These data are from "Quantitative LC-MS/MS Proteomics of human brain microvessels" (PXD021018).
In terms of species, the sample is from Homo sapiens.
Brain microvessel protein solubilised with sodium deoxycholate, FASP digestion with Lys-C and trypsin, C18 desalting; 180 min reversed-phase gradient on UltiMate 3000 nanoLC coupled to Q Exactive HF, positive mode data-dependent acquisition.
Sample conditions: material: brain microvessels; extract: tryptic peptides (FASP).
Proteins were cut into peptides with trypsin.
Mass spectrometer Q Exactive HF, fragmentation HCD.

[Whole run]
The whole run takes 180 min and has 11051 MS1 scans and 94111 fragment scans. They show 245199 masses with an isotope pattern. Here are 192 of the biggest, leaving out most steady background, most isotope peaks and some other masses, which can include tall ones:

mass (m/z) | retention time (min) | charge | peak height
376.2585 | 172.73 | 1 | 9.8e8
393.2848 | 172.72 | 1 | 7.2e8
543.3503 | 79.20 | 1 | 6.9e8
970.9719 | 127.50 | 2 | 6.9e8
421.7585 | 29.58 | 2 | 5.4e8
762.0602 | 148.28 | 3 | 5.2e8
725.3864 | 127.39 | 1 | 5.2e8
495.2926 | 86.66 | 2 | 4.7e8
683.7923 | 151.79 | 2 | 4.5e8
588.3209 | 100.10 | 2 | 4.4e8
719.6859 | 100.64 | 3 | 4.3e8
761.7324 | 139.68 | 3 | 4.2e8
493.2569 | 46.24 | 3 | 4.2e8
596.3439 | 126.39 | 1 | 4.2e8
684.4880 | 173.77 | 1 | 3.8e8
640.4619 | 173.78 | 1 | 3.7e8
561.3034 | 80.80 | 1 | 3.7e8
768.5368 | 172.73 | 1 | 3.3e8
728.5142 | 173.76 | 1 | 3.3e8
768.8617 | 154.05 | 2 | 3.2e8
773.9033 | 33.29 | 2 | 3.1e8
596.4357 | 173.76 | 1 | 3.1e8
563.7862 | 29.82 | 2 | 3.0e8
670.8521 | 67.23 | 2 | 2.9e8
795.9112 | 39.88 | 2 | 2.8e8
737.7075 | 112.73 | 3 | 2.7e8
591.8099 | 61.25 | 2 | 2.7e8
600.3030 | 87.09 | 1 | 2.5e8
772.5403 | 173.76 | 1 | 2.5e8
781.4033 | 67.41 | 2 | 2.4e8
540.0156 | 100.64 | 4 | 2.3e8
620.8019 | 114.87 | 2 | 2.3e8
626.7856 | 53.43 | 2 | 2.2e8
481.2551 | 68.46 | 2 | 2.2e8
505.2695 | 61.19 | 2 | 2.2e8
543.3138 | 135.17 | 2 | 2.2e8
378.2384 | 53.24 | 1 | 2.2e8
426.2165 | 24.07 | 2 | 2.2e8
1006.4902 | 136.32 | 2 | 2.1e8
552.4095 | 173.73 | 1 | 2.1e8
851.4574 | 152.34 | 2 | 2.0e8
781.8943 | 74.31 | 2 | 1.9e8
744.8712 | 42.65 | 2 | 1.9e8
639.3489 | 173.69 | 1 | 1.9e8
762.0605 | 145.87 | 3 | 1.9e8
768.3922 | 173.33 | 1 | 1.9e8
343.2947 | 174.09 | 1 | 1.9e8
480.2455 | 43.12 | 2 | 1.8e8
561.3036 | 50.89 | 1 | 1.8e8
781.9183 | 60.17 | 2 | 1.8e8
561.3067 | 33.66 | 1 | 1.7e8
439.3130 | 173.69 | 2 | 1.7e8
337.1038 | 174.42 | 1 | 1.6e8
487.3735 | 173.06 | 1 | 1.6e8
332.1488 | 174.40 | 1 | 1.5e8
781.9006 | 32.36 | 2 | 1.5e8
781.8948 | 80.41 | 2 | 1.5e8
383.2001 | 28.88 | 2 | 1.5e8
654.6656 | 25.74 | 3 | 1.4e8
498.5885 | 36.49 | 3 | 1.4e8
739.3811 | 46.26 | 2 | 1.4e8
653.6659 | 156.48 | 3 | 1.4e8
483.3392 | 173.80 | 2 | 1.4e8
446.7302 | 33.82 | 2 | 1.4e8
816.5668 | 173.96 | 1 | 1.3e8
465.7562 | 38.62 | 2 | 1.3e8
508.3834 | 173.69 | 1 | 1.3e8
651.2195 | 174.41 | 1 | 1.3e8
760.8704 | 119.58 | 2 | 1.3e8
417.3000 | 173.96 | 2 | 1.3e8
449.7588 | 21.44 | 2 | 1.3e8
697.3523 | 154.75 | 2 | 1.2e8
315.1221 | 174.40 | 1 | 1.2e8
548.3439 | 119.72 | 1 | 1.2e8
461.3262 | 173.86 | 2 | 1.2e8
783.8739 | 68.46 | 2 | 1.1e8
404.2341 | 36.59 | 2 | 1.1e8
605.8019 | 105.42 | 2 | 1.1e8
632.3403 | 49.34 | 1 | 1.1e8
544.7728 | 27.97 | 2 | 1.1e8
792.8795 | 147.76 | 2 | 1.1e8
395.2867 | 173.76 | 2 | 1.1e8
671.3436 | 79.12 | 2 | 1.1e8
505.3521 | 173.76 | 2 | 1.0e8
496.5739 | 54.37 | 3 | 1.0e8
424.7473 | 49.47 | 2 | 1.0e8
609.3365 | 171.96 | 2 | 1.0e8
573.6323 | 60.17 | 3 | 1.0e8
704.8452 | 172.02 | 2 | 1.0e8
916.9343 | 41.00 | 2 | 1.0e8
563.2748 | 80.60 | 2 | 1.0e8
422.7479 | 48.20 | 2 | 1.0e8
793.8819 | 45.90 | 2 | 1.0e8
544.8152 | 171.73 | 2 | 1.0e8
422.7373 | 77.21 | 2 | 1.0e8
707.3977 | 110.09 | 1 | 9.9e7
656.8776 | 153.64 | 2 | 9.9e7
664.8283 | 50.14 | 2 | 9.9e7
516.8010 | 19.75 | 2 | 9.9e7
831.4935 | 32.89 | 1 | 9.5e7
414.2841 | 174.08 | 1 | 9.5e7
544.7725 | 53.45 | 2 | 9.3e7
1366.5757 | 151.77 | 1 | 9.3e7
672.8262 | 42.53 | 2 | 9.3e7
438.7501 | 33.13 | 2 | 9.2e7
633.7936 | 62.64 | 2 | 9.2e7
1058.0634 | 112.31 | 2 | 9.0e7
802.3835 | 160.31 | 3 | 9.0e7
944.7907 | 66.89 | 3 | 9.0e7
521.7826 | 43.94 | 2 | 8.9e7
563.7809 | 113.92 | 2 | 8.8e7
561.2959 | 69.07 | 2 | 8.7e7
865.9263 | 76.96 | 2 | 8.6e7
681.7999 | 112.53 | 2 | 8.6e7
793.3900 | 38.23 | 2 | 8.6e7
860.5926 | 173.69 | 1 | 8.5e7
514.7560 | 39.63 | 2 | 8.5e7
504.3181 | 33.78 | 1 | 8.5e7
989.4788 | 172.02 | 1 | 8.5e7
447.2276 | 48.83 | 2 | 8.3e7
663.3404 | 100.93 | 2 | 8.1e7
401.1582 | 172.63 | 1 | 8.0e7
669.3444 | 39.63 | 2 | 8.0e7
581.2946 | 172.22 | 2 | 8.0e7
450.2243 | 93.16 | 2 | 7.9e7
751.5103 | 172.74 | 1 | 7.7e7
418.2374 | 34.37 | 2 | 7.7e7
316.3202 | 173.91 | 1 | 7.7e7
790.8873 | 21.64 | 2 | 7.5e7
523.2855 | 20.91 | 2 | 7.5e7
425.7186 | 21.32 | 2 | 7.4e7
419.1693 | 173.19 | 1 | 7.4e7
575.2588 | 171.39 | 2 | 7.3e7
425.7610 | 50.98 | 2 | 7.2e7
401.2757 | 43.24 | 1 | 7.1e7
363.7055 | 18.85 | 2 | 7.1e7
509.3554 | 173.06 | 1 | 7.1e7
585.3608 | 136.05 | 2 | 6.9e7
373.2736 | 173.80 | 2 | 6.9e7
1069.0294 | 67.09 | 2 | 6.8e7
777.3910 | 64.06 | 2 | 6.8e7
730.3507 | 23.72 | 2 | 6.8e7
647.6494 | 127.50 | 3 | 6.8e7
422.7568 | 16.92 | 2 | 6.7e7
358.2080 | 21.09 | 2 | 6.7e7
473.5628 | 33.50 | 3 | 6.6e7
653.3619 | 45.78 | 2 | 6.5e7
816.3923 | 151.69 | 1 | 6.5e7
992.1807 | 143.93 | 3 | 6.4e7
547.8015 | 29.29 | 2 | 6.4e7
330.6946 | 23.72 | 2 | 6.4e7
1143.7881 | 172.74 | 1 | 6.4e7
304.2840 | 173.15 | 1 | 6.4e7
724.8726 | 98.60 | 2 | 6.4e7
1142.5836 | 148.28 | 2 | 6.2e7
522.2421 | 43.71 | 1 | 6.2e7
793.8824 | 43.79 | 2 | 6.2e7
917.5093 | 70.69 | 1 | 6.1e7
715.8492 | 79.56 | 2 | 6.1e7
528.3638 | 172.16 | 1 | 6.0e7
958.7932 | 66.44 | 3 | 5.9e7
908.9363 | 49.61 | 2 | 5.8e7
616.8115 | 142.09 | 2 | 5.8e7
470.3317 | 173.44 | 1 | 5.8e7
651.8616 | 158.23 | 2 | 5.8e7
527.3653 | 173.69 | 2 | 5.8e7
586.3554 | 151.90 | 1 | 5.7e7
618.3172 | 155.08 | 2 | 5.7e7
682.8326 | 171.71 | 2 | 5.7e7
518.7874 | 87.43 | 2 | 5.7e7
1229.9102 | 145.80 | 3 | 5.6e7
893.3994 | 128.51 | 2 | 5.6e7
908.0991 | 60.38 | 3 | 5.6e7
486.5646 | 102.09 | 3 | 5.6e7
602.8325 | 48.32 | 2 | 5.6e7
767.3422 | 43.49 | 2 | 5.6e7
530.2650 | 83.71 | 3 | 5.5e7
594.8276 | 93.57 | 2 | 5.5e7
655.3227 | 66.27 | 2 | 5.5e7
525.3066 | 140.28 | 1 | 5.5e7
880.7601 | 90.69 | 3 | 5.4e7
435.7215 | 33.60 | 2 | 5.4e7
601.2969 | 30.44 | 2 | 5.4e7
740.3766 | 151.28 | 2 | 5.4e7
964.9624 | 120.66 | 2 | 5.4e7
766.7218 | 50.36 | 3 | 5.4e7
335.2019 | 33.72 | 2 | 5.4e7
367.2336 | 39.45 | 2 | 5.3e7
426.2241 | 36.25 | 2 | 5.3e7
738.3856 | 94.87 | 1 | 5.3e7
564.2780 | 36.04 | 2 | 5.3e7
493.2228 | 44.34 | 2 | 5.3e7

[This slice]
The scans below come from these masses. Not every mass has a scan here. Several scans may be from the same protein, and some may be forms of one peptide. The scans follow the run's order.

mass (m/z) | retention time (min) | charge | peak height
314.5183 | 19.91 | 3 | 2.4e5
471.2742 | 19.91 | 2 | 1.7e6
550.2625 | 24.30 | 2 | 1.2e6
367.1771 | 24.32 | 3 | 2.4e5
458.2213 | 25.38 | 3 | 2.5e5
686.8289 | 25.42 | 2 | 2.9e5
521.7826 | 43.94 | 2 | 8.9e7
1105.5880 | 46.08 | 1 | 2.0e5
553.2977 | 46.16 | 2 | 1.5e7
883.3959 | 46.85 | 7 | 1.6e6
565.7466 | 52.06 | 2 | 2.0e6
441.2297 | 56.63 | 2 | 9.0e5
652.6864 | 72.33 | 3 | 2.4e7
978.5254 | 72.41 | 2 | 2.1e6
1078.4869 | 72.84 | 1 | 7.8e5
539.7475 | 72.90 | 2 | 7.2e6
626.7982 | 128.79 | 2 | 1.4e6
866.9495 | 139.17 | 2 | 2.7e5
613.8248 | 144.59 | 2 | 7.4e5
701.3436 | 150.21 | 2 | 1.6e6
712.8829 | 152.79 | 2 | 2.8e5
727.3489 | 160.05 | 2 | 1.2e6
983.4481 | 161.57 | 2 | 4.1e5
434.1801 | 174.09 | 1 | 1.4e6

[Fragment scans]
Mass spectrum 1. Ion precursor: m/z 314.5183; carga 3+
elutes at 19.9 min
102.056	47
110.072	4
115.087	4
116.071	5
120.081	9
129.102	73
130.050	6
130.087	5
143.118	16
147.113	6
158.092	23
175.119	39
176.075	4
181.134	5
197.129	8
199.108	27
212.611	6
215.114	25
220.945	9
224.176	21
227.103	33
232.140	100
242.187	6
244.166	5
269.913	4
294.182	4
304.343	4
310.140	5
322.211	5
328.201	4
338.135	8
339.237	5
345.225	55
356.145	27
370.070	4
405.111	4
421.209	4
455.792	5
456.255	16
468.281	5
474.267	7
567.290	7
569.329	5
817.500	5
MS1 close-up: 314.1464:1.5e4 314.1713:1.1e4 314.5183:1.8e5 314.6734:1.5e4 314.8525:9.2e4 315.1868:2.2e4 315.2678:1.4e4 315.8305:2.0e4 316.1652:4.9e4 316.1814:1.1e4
Identified fragments:
m/z 175.12: y1
m/z 232.14: y2
m/z 345.23: y3
m/z 474.27: y4
m/z 242.19: b2
m/z 339.24: b3
m/z 468.28: b4
m/z 158.09: y1-NH3
m/z 215.11: y2-NH3
m/z 328.20: y3-NH3
m/z 456.26: y4-H2O
m/z 224.18: b2-H2O
m/z 322.21: b3-NH3
m/z 199.11: PE-CO internal
m/z 227.10: PE internal
m/z 338.14: PEE-H2O internal
m/z 356.15: PEE internal
m/z 102.06: imm E
Best hit: KLPEELGR, high
From: Spectrin beta chain, non-erythrocytic 1 (SPTBN1, Q01082)

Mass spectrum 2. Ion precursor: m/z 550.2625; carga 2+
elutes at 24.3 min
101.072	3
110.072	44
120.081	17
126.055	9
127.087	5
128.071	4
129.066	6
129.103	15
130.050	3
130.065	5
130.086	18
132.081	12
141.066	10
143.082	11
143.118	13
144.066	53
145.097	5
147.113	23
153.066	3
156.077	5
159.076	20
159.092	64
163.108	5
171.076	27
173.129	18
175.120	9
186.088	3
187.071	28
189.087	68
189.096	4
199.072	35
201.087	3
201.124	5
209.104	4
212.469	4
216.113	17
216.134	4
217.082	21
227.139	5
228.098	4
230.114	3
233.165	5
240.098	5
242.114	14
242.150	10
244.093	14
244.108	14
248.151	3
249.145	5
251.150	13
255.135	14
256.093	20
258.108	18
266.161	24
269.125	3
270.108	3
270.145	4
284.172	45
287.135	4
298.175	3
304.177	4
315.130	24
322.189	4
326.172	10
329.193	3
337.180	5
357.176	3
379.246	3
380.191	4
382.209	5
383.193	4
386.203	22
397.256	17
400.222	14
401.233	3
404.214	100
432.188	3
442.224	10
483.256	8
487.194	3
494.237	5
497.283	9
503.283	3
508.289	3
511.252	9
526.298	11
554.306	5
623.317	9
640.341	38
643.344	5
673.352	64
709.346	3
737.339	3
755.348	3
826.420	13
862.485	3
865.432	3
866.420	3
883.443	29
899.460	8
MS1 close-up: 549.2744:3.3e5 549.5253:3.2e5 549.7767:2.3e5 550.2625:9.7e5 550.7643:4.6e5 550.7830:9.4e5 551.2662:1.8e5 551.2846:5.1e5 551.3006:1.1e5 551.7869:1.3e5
Identified fragments:
m/z 147.11: y1
m/z 284.17: y2
m/z 397.26: y3
m/z 526.30: y4
m/z 640.34: y5
m/z 826.42: y6
m/z 883.44: y7
m/z 442.22: y7++
m/z 217.08: b2
m/z 129.10: y1-H2O
m/z 130.09: y1-NH3
m/z 266.16: y2-H2O
m/z 379.25: y3-H2O
m/z 508.29: y4-H2O
m/z 623.32: y5-NH3
m/z 865.43: y7-H2O
m/z 866.42: y7-NH3
m/z 199.07: b2-H2O
m/z 256.09: b3-H2O
m/z 189.09: a2
m/z 357.18: NEL internal
m/z 380.19: ELH internal
m/z 487.19: GWNE internal
m/z 494.24: NELH internal
m/z 110.07: imm H
m/z 159.09: imm W
Best hit: DTGWNELHK, high
From: Spectrin beta chain, non-erythrocytic 1 (SPTBN1, Q01082)

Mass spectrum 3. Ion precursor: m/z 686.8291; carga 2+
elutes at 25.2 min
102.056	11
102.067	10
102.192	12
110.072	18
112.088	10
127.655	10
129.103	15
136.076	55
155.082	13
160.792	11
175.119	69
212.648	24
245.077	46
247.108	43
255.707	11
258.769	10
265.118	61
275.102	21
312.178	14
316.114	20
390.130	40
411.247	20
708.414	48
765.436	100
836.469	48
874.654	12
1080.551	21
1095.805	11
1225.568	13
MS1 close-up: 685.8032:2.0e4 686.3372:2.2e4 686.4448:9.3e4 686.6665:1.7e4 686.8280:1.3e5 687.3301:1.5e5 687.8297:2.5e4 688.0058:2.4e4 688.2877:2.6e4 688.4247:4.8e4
Identified fragments:
m/z 175.12: y1
m/z 312.18: y2
m/z 411.25: y3
m/z 708.41: y6
m/z 765.44: y7
m/z 836.47: y8
m/z 1080.55: y10
m/z 275.10: b2-H2O
m/z 390.13: b3-H2O
m/z 102.06: a1
m/z 265.12: a2
m/z 155.08: GP internal
m/z 245.08: DE internal
m/z 316.11: DEA internal
m/z 110.07: imm H
m/z 112.09: imm R-NH3
m/z 136.08: imm Y
Best hit: EYDEAGPSIVHR, high
From: Actin, alpha cardiac muscle 1 (ACTC1, P68032) (or a close relative)

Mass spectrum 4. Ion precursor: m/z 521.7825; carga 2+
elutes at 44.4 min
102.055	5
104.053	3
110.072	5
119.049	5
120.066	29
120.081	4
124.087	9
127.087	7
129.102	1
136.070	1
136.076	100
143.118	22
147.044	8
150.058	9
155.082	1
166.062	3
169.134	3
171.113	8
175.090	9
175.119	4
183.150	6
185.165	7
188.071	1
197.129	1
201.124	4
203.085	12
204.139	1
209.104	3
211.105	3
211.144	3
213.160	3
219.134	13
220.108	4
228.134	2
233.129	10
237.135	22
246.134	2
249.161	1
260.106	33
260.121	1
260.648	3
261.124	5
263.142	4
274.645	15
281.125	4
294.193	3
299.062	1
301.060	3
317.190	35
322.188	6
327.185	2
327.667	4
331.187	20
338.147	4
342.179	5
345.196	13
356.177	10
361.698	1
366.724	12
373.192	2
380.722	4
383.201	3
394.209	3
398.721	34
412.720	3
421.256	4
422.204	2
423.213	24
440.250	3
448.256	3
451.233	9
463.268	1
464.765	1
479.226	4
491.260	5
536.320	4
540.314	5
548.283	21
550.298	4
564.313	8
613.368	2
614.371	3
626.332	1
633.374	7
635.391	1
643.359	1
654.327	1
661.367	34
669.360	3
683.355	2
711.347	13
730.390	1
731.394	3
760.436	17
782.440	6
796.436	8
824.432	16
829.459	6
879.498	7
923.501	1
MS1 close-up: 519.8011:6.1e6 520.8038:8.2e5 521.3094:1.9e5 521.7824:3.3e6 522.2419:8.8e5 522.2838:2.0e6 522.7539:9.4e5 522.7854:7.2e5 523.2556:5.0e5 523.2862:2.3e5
Identified fragments:
m/z 120.07: y1
m/z 540.31: y5
m/z 669.36: y6
m/z 782.44: y7
m/z 879.50: y8
m/z 440.25: y8++
m/z 261.12: b2
m/z 923.50: b8
m/z 102.06: y1-H2O
m/z 233.13: a2
m/z 421.26: HGII internal
m/z 110.07: imm H
m/z 136.08: imm Y
Best hit: YPIEHGIIT, low
From: Actin, alpha cardiac muscle 1 (ACTC1, P68032) (or a close relative), if the peptide is right

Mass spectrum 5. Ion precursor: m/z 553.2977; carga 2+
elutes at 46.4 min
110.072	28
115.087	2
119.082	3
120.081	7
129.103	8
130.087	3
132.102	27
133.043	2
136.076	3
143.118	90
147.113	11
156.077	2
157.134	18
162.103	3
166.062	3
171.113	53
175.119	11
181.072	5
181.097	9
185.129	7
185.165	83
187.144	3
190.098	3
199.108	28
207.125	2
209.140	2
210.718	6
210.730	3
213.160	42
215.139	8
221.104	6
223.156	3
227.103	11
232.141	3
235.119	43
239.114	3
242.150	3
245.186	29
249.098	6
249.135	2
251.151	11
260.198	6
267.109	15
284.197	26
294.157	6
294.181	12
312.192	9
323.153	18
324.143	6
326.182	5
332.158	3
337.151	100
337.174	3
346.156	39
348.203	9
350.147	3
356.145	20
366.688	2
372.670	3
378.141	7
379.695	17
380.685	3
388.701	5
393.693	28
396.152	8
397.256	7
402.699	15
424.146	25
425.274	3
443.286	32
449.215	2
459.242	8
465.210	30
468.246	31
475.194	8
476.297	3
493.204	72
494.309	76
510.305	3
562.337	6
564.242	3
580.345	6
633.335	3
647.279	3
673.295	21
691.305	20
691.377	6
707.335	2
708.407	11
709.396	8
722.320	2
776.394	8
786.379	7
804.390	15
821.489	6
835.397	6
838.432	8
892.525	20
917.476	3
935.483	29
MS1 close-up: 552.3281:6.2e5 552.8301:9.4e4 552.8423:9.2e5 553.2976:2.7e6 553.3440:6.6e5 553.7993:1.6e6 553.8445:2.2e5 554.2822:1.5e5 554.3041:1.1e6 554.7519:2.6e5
Identified fragments:
m/z 132.10: y1
m/z 245.19: y2
m/z 443.29: y4
m/z 580.35: y5
m/z 838.43: y7
m/z 935.48: y8
m/z 468.25: y8++
m/z 171.11: b2
m/z 332.16: b6++
m/z 380.69: b7++
m/z 425.27: y4-H2O
m/z 562.34: y5-H2O
m/z 691.38: y6-H2O
m/z 917.48: y8-H2O
m/z 459.24: y8-H2O++
m/z 323.15: b6-H2O++
m/z 143.12: a2
m/z 294.18: PTL-H2O internal
m/z 312.19: PTL internal
m/z 356.15: PEE internal
m/z 378.14: EEH-H2O internal
m/z 396.15: EEH internal
m/z 465.21: EHPT internal
m/z 493.20: PEEH internal
m/z 691.31: PEEHPT internal
m/z 110.07: imm H
Best hit: VAPEEHPTLL, high
From: Actin, alpha cardiac muscle 1 (ACTC1, P68032) (or a close relative)

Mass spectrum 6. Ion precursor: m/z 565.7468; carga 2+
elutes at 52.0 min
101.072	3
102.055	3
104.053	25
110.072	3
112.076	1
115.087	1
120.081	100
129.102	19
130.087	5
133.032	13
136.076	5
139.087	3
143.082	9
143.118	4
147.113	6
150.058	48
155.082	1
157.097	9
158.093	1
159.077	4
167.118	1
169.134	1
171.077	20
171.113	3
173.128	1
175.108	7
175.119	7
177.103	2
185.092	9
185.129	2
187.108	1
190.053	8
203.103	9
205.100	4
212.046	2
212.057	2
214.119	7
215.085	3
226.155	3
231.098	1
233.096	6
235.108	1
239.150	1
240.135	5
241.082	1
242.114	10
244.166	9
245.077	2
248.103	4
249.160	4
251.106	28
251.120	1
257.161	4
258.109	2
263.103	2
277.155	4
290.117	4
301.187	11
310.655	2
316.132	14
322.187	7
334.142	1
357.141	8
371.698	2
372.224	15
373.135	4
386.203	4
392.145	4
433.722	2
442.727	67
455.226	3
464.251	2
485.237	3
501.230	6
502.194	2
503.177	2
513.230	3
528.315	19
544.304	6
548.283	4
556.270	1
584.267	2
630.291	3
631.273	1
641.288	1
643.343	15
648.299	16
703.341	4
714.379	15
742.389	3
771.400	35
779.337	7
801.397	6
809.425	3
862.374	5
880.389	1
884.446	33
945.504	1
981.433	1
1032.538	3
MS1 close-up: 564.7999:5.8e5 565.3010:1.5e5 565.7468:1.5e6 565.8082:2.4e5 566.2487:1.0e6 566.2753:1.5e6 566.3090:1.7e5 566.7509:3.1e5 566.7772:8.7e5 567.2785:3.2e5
Identified fragments:
m/z 150.06: y1
m/z 251.11: y2
m/z 257.16: b2
m/z 386.20: b3
m/z 501.23: b4
m/z 251.12: b4++
m/z 648.30: b5
m/z 779.34: b6
m/z 880.39: b7
m/z 981.43: b8
m/z 233.10: y2-H2O
m/z 334.14: y3-H2O
m/z 239.15: b2-H2O
m/z 240.14: b2-NH3
m/z 242.11: b4-H2O++
m/z 630.29: b5-H2O
m/z 631.27: b5-NH3
m/z 862.37: b7-H2O
m/z 373.14: QED internal
m/z 392.15: EDF internal
m/z 101.07: imm Q
m/z 102.06: imm E
m/z 104.05: imm M
m/z 120.08: imm F
Best hit: KQEDFMTTM, high
From: Spectrin beta chain, non-erythrocytic 1 (SPTBN1, Q01082)

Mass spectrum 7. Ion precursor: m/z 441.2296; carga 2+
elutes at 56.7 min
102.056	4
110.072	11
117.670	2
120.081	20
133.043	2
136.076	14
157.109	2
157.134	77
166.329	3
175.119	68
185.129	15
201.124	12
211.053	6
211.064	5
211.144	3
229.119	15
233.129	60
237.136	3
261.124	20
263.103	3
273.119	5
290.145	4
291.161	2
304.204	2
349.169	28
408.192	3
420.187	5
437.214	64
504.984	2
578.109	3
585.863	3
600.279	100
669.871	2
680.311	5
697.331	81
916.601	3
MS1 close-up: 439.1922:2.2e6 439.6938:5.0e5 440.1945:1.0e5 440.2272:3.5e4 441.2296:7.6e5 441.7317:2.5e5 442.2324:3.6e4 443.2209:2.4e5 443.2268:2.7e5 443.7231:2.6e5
Identified fragments:
m/z 175.12: y1
m/z 290.15: y2
m/z 437.21: y3
m/z 600.28: y4
m/z 697.33: y5
m/z 349.17: y5++
m/z 185.13: b2
m/z 157.11: y1-H2O
m/z 273.12: y2-NH3
m/z 420.19: y3-NH3
m/z 680.31: y5-NH3
m/z 157.13: a2
m/z 211.14: LP internal
m/z 233.13: PY-CO internal
m/z 261.12: PY internal
m/z 263.10: FD internal
m/z 408.19: PYF internal
m/z 120.08: imm F
m/z 136.08: imm Y
Best hit: ALPYFDR, high
From: NADH dehydrogenase [ubiquinone] iron-sulfur protein 2, mitochondrial (NDUFS2, O75306)

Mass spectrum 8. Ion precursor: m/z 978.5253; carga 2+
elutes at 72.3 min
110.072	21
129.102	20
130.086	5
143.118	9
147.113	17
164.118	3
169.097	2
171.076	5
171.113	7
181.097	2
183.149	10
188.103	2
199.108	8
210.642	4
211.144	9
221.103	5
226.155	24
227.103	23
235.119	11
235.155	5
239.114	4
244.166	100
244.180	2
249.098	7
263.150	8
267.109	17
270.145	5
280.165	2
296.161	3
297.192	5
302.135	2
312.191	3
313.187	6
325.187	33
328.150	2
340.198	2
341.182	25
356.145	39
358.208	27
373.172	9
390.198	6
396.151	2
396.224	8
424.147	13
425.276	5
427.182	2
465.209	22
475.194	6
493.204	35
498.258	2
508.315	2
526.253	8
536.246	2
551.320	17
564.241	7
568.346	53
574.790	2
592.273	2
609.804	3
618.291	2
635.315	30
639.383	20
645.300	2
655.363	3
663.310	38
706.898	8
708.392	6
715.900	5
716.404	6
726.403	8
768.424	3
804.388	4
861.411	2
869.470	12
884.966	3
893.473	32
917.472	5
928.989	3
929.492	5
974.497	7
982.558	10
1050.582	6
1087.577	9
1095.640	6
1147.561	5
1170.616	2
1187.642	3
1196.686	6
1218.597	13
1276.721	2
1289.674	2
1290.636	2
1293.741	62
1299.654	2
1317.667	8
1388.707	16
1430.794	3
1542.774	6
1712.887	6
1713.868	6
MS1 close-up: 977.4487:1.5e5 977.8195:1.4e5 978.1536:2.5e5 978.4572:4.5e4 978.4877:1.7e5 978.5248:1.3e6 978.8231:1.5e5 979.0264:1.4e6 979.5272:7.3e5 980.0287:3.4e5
Against scan 5, the neutral mass is about 850.46 Da heavier. The peaks in common include that scan's b2. Shifted by that mass, divided by the ion's charge: scan 5's y1 to 982.56 (y9 here), y2 to 1095.64 (y10 here), y4 to 1293.74 (y12 here), y5 to 1430.79 (y13 here), y8++ to 893.47 (y16++ here).
Identified fragments:
m/z 147.11: y1
m/z 244.17: y2
m/z 358.21: y3
m/z 568.35: y5
m/z 639.38: y6
m/z 768.42: y7
m/z 869.47: y8
m/z 982.56: y9
m/z 1095.64: y10
m/z 1196.69: y11
m/z 1293.74: y12
m/z 1430.79: y13
m/z 715.90: y13++
m/z 893.47: y16++
m/z 928.99: y17++
m/z 171.11: b2
m/z 526.25: b5
m/z 663.31: b6
m/z 861.41: b8
m/z 974.50: b9
m/z 1087.58: b10
m/z 1317.67: b12
m/z 1388.71: b13
m/z 1712.89: b16
m/z 129.10: y1-H2O
m/z 130.09: y1-NH3
m/z 226.16: y2-H2O
m/z 340.20: y3-H2O
m/z 341.18: y3-NH3
m/z 551.32: y5-NH3
m/z 1276.72: y12-NH3
m/z 706.90: y13-H2O++
m/z 884.97: y16-NH3++
m/z 645.30: b6-H2O
m/z 1170.62: b11-H2O
m/z 1299.65: b12-H2O
m/z 143.12: a2
m/z 498.26: a5
m/z 635.32: a6
m/z 1289.67: a12
m/z 169.10: AP internal
m/z 181.10: PT-H2O internal
m/z 183.15: PL-CO internal
m/z 199.11: PT internal
m/z 211.14: PL internal
m/z 227.10: PE internal
m/z 235.12: HP internal
m/z 239.11: EH-CO internal
m/z 249.10: EH-H2O internal
m/z 267.11: EH internal
m/z 302.14: TEA internal
m/z 312.19: PTL internal
m/z 325.19: PLN internal
m/z 356.15: PEE internal
m/z 396.15: EEH internal
m/z 396.22: APLN internal
m/z 425.28: PTLL internal
m/z 427.18: APEE internal
m/z 465.21: EHPT internal
m/z 493.20: PEEH internal
m/z 655.36: PTLLTE internal
m/z 110.07: imm H
m/z 716.40: y13++ iso1
m/z 929.49: y17++ iso1
Best hit: VAPEEHPTLLTEAPLNPK, high
From: Actin, alpha cardiac muscle 1 (ACTC1, P68032) (or a close relative)

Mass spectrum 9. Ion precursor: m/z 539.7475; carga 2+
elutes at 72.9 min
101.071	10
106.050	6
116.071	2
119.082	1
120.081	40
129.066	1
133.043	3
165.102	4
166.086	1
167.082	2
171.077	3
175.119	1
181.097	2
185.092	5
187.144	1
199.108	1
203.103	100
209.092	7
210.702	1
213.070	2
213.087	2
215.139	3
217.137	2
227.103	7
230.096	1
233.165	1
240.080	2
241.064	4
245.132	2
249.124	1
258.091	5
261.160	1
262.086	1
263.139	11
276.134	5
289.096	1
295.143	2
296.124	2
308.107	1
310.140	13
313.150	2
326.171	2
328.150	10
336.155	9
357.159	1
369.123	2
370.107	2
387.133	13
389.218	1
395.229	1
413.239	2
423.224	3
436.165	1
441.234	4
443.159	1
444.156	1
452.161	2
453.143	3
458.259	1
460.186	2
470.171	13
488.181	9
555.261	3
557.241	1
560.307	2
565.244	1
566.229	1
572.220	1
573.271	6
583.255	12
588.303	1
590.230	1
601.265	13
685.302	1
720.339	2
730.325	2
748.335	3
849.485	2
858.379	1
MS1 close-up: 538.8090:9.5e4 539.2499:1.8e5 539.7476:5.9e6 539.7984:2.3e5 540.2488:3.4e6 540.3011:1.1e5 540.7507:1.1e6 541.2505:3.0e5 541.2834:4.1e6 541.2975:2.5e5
Identified fragments:
m/z 106.05: y1
m/z 203.10: y2
m/z 258.09: b2
m/z 387.13: b3
m/z 488.18: b4
m/z 601.27: b5
m/z 748.34: b6
m/z 185.09: y2-H2O
m/z 313.15: y3-H2O
m/z 240.08: b2-H2O
m/z 369.12: b3-H2O
m/z 470.17: b4-H2O
m/z 583.26: b5-H2O
m/z 730.33: b6-H2O
m/z 858.38: b7-H2O
m/z 133.04: a1
m/z 230.10: a2
m/z 460.19: a4
m/z 573.27: a5
m/z 720.34: a6
m/z 187.14: TL-CO internal
m/z 199.11: PE-CO internal
m/z 209.09: PE-H2O internal
m/z 215.14: TL internal
m/z 227.10: PE internal
m/z 233.17: LF-CO internal
m/z 261.16: LF internal
m/z 276.13: FQ internal
m/z 310.14: PET-H2O internal
m/z 328.15: PET internal
m/z 389.22: LFQ internal
m/z 441.23: PETL internal
m/z 588.30: PETLF internal
m/z 101.07: imm Q
m/z 120.08: imm F
Best hit: C(+57.02)PETLFQPS, high
From: Actin, alpha cardiac muscle 1 (ACTC1, P68032) (or a close relative)

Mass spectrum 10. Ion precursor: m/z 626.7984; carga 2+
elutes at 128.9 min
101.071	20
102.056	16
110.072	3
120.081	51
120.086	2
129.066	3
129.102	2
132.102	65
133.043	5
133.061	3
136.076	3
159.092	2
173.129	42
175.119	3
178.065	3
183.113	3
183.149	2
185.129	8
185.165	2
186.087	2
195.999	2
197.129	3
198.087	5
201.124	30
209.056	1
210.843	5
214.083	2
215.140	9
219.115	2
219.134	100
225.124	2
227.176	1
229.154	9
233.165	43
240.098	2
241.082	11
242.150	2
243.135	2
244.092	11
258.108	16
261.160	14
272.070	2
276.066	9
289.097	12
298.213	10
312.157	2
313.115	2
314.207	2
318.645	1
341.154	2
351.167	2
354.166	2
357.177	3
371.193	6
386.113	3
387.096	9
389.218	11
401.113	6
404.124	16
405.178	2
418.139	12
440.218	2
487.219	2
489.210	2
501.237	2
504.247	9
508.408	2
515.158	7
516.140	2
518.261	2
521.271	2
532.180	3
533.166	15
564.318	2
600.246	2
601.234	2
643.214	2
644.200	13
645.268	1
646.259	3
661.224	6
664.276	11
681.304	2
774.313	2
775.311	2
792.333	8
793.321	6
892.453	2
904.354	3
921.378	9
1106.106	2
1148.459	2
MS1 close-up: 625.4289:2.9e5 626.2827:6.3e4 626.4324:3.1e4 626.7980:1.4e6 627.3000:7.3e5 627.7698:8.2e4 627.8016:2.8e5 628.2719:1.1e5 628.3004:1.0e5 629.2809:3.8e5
Identified fragments:
m/z 132.10: y1
m/z 219.13: y2
m/z 261.16: b2
m/z 389.22: b3
m/z 504.25: b4
m/z 664.28: b5
m/z 792.33: b6
m/z 921.38: b7
m/z 201.12: y2-H2O
m/z 314.21: y3-H2O
m/z 487.22: b4-NH3
m/z 646.26: b5-H2O
m/z 775.31: b6-NH3
m/z 904.35: b7-NH3
m/z 233.17: a2
m/z 215.14: EL-CO internal
m/z 225.12: EL-H2O internal
m/z 240.10: QE-H2O internal
m/z 242.15: LQ internal
m/z 243.14: EL internal
m/z 244.09: QD internal
m/z 258.11: QE internal
m/z 276.07: DC(+57.02) internal
m/z 289.10: C(+57.02)Q internal
m/z 357.18: LQD internal
m/z 371.19: QEL internal
m/z 404.12: QDC(+57.02) internal
m/z 418.14: C(+57.02)QE internal
m/z 532.18: QDC(+57.02)Q internal
m/z 533.17: DC(+57.02)QE internal
m/z 101.07: imm Q
m/z 102.06: imm E
m/z 120.08: imm F
m/z 133.04: imm C(cam)
Best hit: FLQDC(+57.02)QELSL, high
From: Spectrin beta chain, non-erythrocytic 1 (SPTBN1, Q01082)

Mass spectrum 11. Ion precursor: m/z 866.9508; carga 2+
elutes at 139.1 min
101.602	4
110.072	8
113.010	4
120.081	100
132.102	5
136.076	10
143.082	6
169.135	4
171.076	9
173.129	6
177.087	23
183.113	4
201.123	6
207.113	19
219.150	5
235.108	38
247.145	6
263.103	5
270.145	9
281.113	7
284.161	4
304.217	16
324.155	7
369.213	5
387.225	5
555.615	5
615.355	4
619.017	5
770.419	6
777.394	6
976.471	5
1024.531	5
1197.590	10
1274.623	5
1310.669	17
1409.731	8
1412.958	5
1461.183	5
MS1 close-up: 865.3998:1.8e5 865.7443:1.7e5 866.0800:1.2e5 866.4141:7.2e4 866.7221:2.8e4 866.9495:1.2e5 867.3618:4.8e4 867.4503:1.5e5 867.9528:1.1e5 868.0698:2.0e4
Identified fragments:
m/z 177.09: y2
m/z 324.16: y3
m/z 201.12: b2
m/z 387.23: b4
m/z 770.42: b7
m/z 1197.59: b11
m/z 1310.67: b12
m/z 1409.73: b13
m/z 183.11: b2-H2O
m/z 270.15: b3-H2O
m/z 369.21: b4-H2O
m/z 615.36: b6-H2O
m/z 173.13: a2
m/z 207.11: FS-CO internal
m/z 219.15: VF-CO internal
m/z 235.11: FS internal
m/z 247.15: VF internal
m/z 110.07: imm H
m/z 120.08: imm F
Best hit: VTSVVFHPSQDLVFSA, fairly high
From: Pre-mRNA-processing factor 19 (PRPF19, Q9UMS4)

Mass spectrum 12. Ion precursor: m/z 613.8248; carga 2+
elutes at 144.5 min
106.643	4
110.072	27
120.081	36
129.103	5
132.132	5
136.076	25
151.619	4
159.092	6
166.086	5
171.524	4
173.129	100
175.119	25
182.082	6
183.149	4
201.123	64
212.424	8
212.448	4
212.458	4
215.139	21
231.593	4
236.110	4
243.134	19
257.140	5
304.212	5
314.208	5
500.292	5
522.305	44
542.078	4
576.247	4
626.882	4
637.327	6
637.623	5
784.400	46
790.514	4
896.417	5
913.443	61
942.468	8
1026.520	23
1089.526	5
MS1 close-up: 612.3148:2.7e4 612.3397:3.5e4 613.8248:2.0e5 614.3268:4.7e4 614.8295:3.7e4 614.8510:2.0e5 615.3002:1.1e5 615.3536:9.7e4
Identified fragments:
m/z 175.12: y1
m/z 522.31: y4
m/z 637.33: y5
m/z 784.40: y6
m/z 913.44: y7
m/z 1026.52: y8
m/z 201.12: b2
m/z 314.21: b3
m/z 896.42: y7-NH3
m/z 173.13: a2
m/z 215.14: IE-CO internal
m/z 243.13: IE internal
m/z 120.08: imm F
Best hit: SLIEFDTFVR, high
From: 2-hydroxyacyl-CoA lyase 2 (ILVBL, A1L0T0)

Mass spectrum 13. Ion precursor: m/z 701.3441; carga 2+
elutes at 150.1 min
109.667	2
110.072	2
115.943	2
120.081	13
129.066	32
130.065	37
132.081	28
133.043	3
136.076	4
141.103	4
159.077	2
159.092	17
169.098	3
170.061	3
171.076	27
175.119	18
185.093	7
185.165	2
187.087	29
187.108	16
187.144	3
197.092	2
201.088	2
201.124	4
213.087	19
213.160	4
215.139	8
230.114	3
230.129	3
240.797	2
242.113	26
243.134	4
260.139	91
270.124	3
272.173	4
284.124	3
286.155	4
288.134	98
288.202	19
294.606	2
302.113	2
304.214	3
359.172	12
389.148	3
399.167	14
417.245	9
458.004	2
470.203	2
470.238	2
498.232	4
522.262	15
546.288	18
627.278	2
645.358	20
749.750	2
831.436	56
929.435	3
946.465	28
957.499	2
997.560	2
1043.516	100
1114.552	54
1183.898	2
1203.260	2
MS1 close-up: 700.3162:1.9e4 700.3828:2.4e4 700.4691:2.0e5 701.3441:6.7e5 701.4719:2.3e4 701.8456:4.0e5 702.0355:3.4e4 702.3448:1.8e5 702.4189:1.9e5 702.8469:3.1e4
Identified fragments:
m/z 175.12: y1
m/z 288.20: y2
m/z 417.25: y3
m/z 546.29: y4
m/z 645.36: y5
m/z 831.44: y6
m/z 946.47: y7
m/z 1043.52: y8
m/z 522.26: y8++
m/z 1114.55: y9
m/z 288.13: b2
m/z 359.17: b3
m/z 929.44: y7-NH3
m/z 270.12: b2-H2O
m/z 260.14: a2
m/z 141.10: AP-CO internal
m/z 169.10: AP internal
m/z 185.09: PD-CO internal
m/z 213.09: PD internal
m/z 215.14: EL-CO internal
m/z 243.13: EL internal
m/z 284.12: APD internal
m/z 286.16: WV internal
m/z 302.11: DW internal
m/z 399.17: PDW internal
m/z 470.20: WAPD internal
m/z 498.23: PDWV internal
m/z 627.28: PDWVE internal
m/z 159.09: imm W
Best hit: TWAPDWVEELR, high
From: 2-hydroxyacyl-CoA lyase 2 (ILVBL, A1L0T0)

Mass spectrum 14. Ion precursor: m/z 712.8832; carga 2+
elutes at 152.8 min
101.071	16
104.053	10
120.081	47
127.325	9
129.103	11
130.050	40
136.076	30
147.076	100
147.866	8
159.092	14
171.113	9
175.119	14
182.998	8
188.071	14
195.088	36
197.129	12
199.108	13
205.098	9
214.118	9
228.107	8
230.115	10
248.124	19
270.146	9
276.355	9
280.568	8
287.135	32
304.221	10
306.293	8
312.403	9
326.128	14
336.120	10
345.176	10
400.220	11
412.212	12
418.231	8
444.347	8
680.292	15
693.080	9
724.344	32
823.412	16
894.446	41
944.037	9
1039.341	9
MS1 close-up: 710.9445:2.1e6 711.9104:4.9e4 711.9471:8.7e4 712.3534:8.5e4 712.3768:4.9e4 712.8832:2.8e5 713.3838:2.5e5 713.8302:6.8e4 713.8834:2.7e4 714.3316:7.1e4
Identified fragments:
m/z 147.08: y1
m/z 248.12: y2
m/z 418.23: y4
m/z 195.09: b2
m/z 326.13: b3
m/z 724.34: b7
m/z 823.41: b8
m/z 412.21: b8++
m/z 894.45: b9
m/z 130.05: y1-NH3
m/z 230.12: y2-H2O
m/z 287.14: y3-H2O
m/z 400.22: y4-H2O
m/z 171.11: VA internal
m/z 101.07: imm Q
m/z 104.05: imm M
Best hit: GHMLADVVAIIGTQ, high
From: NADH dehydrogenase [ubiquinone] iron-sulfur protein 2, mitochondrial (NDUFS2, O75306)

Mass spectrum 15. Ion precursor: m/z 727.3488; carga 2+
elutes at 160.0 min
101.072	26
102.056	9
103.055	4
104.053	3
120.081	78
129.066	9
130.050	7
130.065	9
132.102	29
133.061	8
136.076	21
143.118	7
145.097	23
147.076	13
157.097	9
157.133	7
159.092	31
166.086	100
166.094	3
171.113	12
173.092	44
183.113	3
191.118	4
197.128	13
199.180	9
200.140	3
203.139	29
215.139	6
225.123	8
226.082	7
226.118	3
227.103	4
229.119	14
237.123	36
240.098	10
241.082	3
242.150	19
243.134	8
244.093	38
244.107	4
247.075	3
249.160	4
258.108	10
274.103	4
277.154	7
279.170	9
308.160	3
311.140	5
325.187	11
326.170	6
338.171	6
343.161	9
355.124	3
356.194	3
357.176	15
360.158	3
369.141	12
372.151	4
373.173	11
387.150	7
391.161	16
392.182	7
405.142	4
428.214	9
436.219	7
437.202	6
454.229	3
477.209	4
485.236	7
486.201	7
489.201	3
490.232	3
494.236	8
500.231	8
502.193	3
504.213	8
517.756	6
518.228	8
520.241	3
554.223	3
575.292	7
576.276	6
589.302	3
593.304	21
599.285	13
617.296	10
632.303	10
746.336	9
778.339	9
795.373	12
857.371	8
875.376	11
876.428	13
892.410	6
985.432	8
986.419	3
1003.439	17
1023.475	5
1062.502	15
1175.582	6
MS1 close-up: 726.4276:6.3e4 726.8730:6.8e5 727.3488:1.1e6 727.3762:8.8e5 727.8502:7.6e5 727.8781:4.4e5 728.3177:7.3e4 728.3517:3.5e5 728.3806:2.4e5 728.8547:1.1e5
Identified fragments:
m/z 166.09: y1
m/z 237.12: y2
m/z 338.17: y3
m/z 157.10: b2
m/z 373.17: b4
m/z 504.21: b5
m/z 617.30: b6
m/z 746.34: b7
m/z 875.38: b8
m/z 1003.44: b9
m/z 486.20: b5-H2O
m/z 599.29: b6-H2O
m/z 857.37: b8-H2O
m/z 985.43: b9-H2O
m/z 986.42: b9-NH3
m/z 589.30: a6
m/z 274.10: GTD internal
m/z 360.16: DML internal
m/z 369.14: EEQ-H2O internal
m/z 387.15: EEQ internal
m/z 405.14: GTDM internal
m/z 489.20: DMLE internal
m/z 500.23: LEEQ internal
m/z 101.07: imm Q
m/z 102.06: imm E
m/z 104.05: imm M
m/z 120.08: imm F
Best hit: VGTDMLEEQITAF, high
From: Elongation factor 1-beta (EEF1B2, P24534)

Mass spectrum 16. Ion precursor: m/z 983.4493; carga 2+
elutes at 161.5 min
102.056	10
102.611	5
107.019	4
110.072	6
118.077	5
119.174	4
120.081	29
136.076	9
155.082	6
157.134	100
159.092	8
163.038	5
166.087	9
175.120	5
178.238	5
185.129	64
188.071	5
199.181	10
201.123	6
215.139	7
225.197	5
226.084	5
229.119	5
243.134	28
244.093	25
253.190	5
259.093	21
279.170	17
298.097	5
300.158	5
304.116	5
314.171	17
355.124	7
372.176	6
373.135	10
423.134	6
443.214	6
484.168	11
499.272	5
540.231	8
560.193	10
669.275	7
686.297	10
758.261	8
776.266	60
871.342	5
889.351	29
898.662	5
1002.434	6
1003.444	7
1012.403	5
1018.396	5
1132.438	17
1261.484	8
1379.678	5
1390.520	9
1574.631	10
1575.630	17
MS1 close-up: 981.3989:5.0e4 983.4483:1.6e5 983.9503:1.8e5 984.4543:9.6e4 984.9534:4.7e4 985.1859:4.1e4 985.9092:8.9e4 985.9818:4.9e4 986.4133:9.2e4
Identified fragments:
m/z 166.09: y1
m/z 279.17: y2
m/z 185.13: b2
m/z 314.17: b3
m/z 443.21: b4
m/z 686.30: b6
m/z 1574.63: b13
m/z 540.23: b5-NH3
m/z 669.28: b6-NH3
m/z 157.13: a2
m/z 355.12: EEN-H2O internal
m/z 372.18: LEE internal
m/z 373.14: EEN internal
m/z 423.13: C(+57.02)FD internal
m/z 560.19: HC(+57.02)FD internal
m/z 102.06: imm E
m/z 110.07: imm H
m/z 120.08: imm F
m/z 1575.63: b13 iso1
Best hit: ALEENEISEHC(+57.02)FDLIF, fairly high
From: Coatomer subunit delta (ARCN1, P48444)

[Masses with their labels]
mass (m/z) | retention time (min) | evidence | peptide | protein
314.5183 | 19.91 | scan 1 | KLPEELGR | SPTBN1
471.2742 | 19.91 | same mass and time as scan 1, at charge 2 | KLPEELGR | SPTBN1
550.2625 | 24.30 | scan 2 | DTGWNELHK | SPTBN1
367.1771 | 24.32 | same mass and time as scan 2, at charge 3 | DTGWNELHK | SPTBN1
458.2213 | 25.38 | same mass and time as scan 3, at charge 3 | EYDEAGPSIVHR | ACTC1 (or a close relative)
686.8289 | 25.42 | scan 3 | EYDEAGPSIVHR | ACTC1 (or a close relative)
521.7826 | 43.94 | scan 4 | YPIEHGIIT (uncertain) | ACTC1 (or a close relative), if the peptide is right
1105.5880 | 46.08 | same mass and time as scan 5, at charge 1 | VAPEEHPTLL | ACTC1 (or a close relative)
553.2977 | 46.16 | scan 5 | VAPEEHPTLL | ACTC1 (or a close relative)
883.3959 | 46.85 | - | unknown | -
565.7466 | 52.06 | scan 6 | KQEDFMTTM | SPTBN1
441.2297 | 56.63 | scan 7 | ALPYFDR | NDUFS2
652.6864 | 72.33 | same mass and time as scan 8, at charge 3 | VAPEEHPTLLTEAPLNPK | ACTC1 (or a close relative)
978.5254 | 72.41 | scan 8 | VAPEEHPTLLTEAPLNPK | ACTC1 (or a close relative)
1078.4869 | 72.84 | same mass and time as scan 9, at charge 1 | C(+57.02)PETLFQPS | ACTC1 (or a close relative)
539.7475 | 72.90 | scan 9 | C(+57.02)PETLFQPS | ACTC1 (or a close relative)
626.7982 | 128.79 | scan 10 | FLQDC(+57.02)QELSL | SPTBN1
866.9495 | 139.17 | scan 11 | VTSVVFHPSQDLVFSA | PRPF19
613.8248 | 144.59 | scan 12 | SLIEFDTFVR | ILVBL
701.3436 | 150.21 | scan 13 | TWAPDWVEELR | ILVBL
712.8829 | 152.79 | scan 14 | GHMLADVVAIIGTQ | NDUFS2
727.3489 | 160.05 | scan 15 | VGTDMLEEQITAF | EEF1B2
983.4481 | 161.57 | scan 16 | ALEENEISEHC(+57.02)FDLIF | ARCN1
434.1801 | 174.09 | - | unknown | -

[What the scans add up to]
- Scans 1, 2, 6 and 10: 4 peptides of Spectrin beta chain, non-erythrocytic 1 (SPTBN1, Q01082). These scans cover residues 1148-1156, 1210-1218, 1280-1289 and 1827-1834 of its 2364 residues.
- Scans 3, 5, 8 and 9: 4 peptides of Actin, alpha cardiac muscle 1 (ACTC1, P68032). These scans cover residues 98-115, 259-267 and 363-374 of its 377 residues. Each could also come from a close relative. Scan 4 may belong here too.
- Scans 7 and 14: 2 peptides of NADH dehydrogenase [ubiquinone] iron-sulfur protein 2, mitochondrial (NDUFS2, O75306). These scans cover residues 132-138 and 441-454 of its 463 residues.
- Scans 12 and 13: 2 peptides of 2-hydroxyacyl-CoA lyase 2 (ILVBL, A1L0T0). These scans cover residues 413-423 and 527-536 of its 632 residues.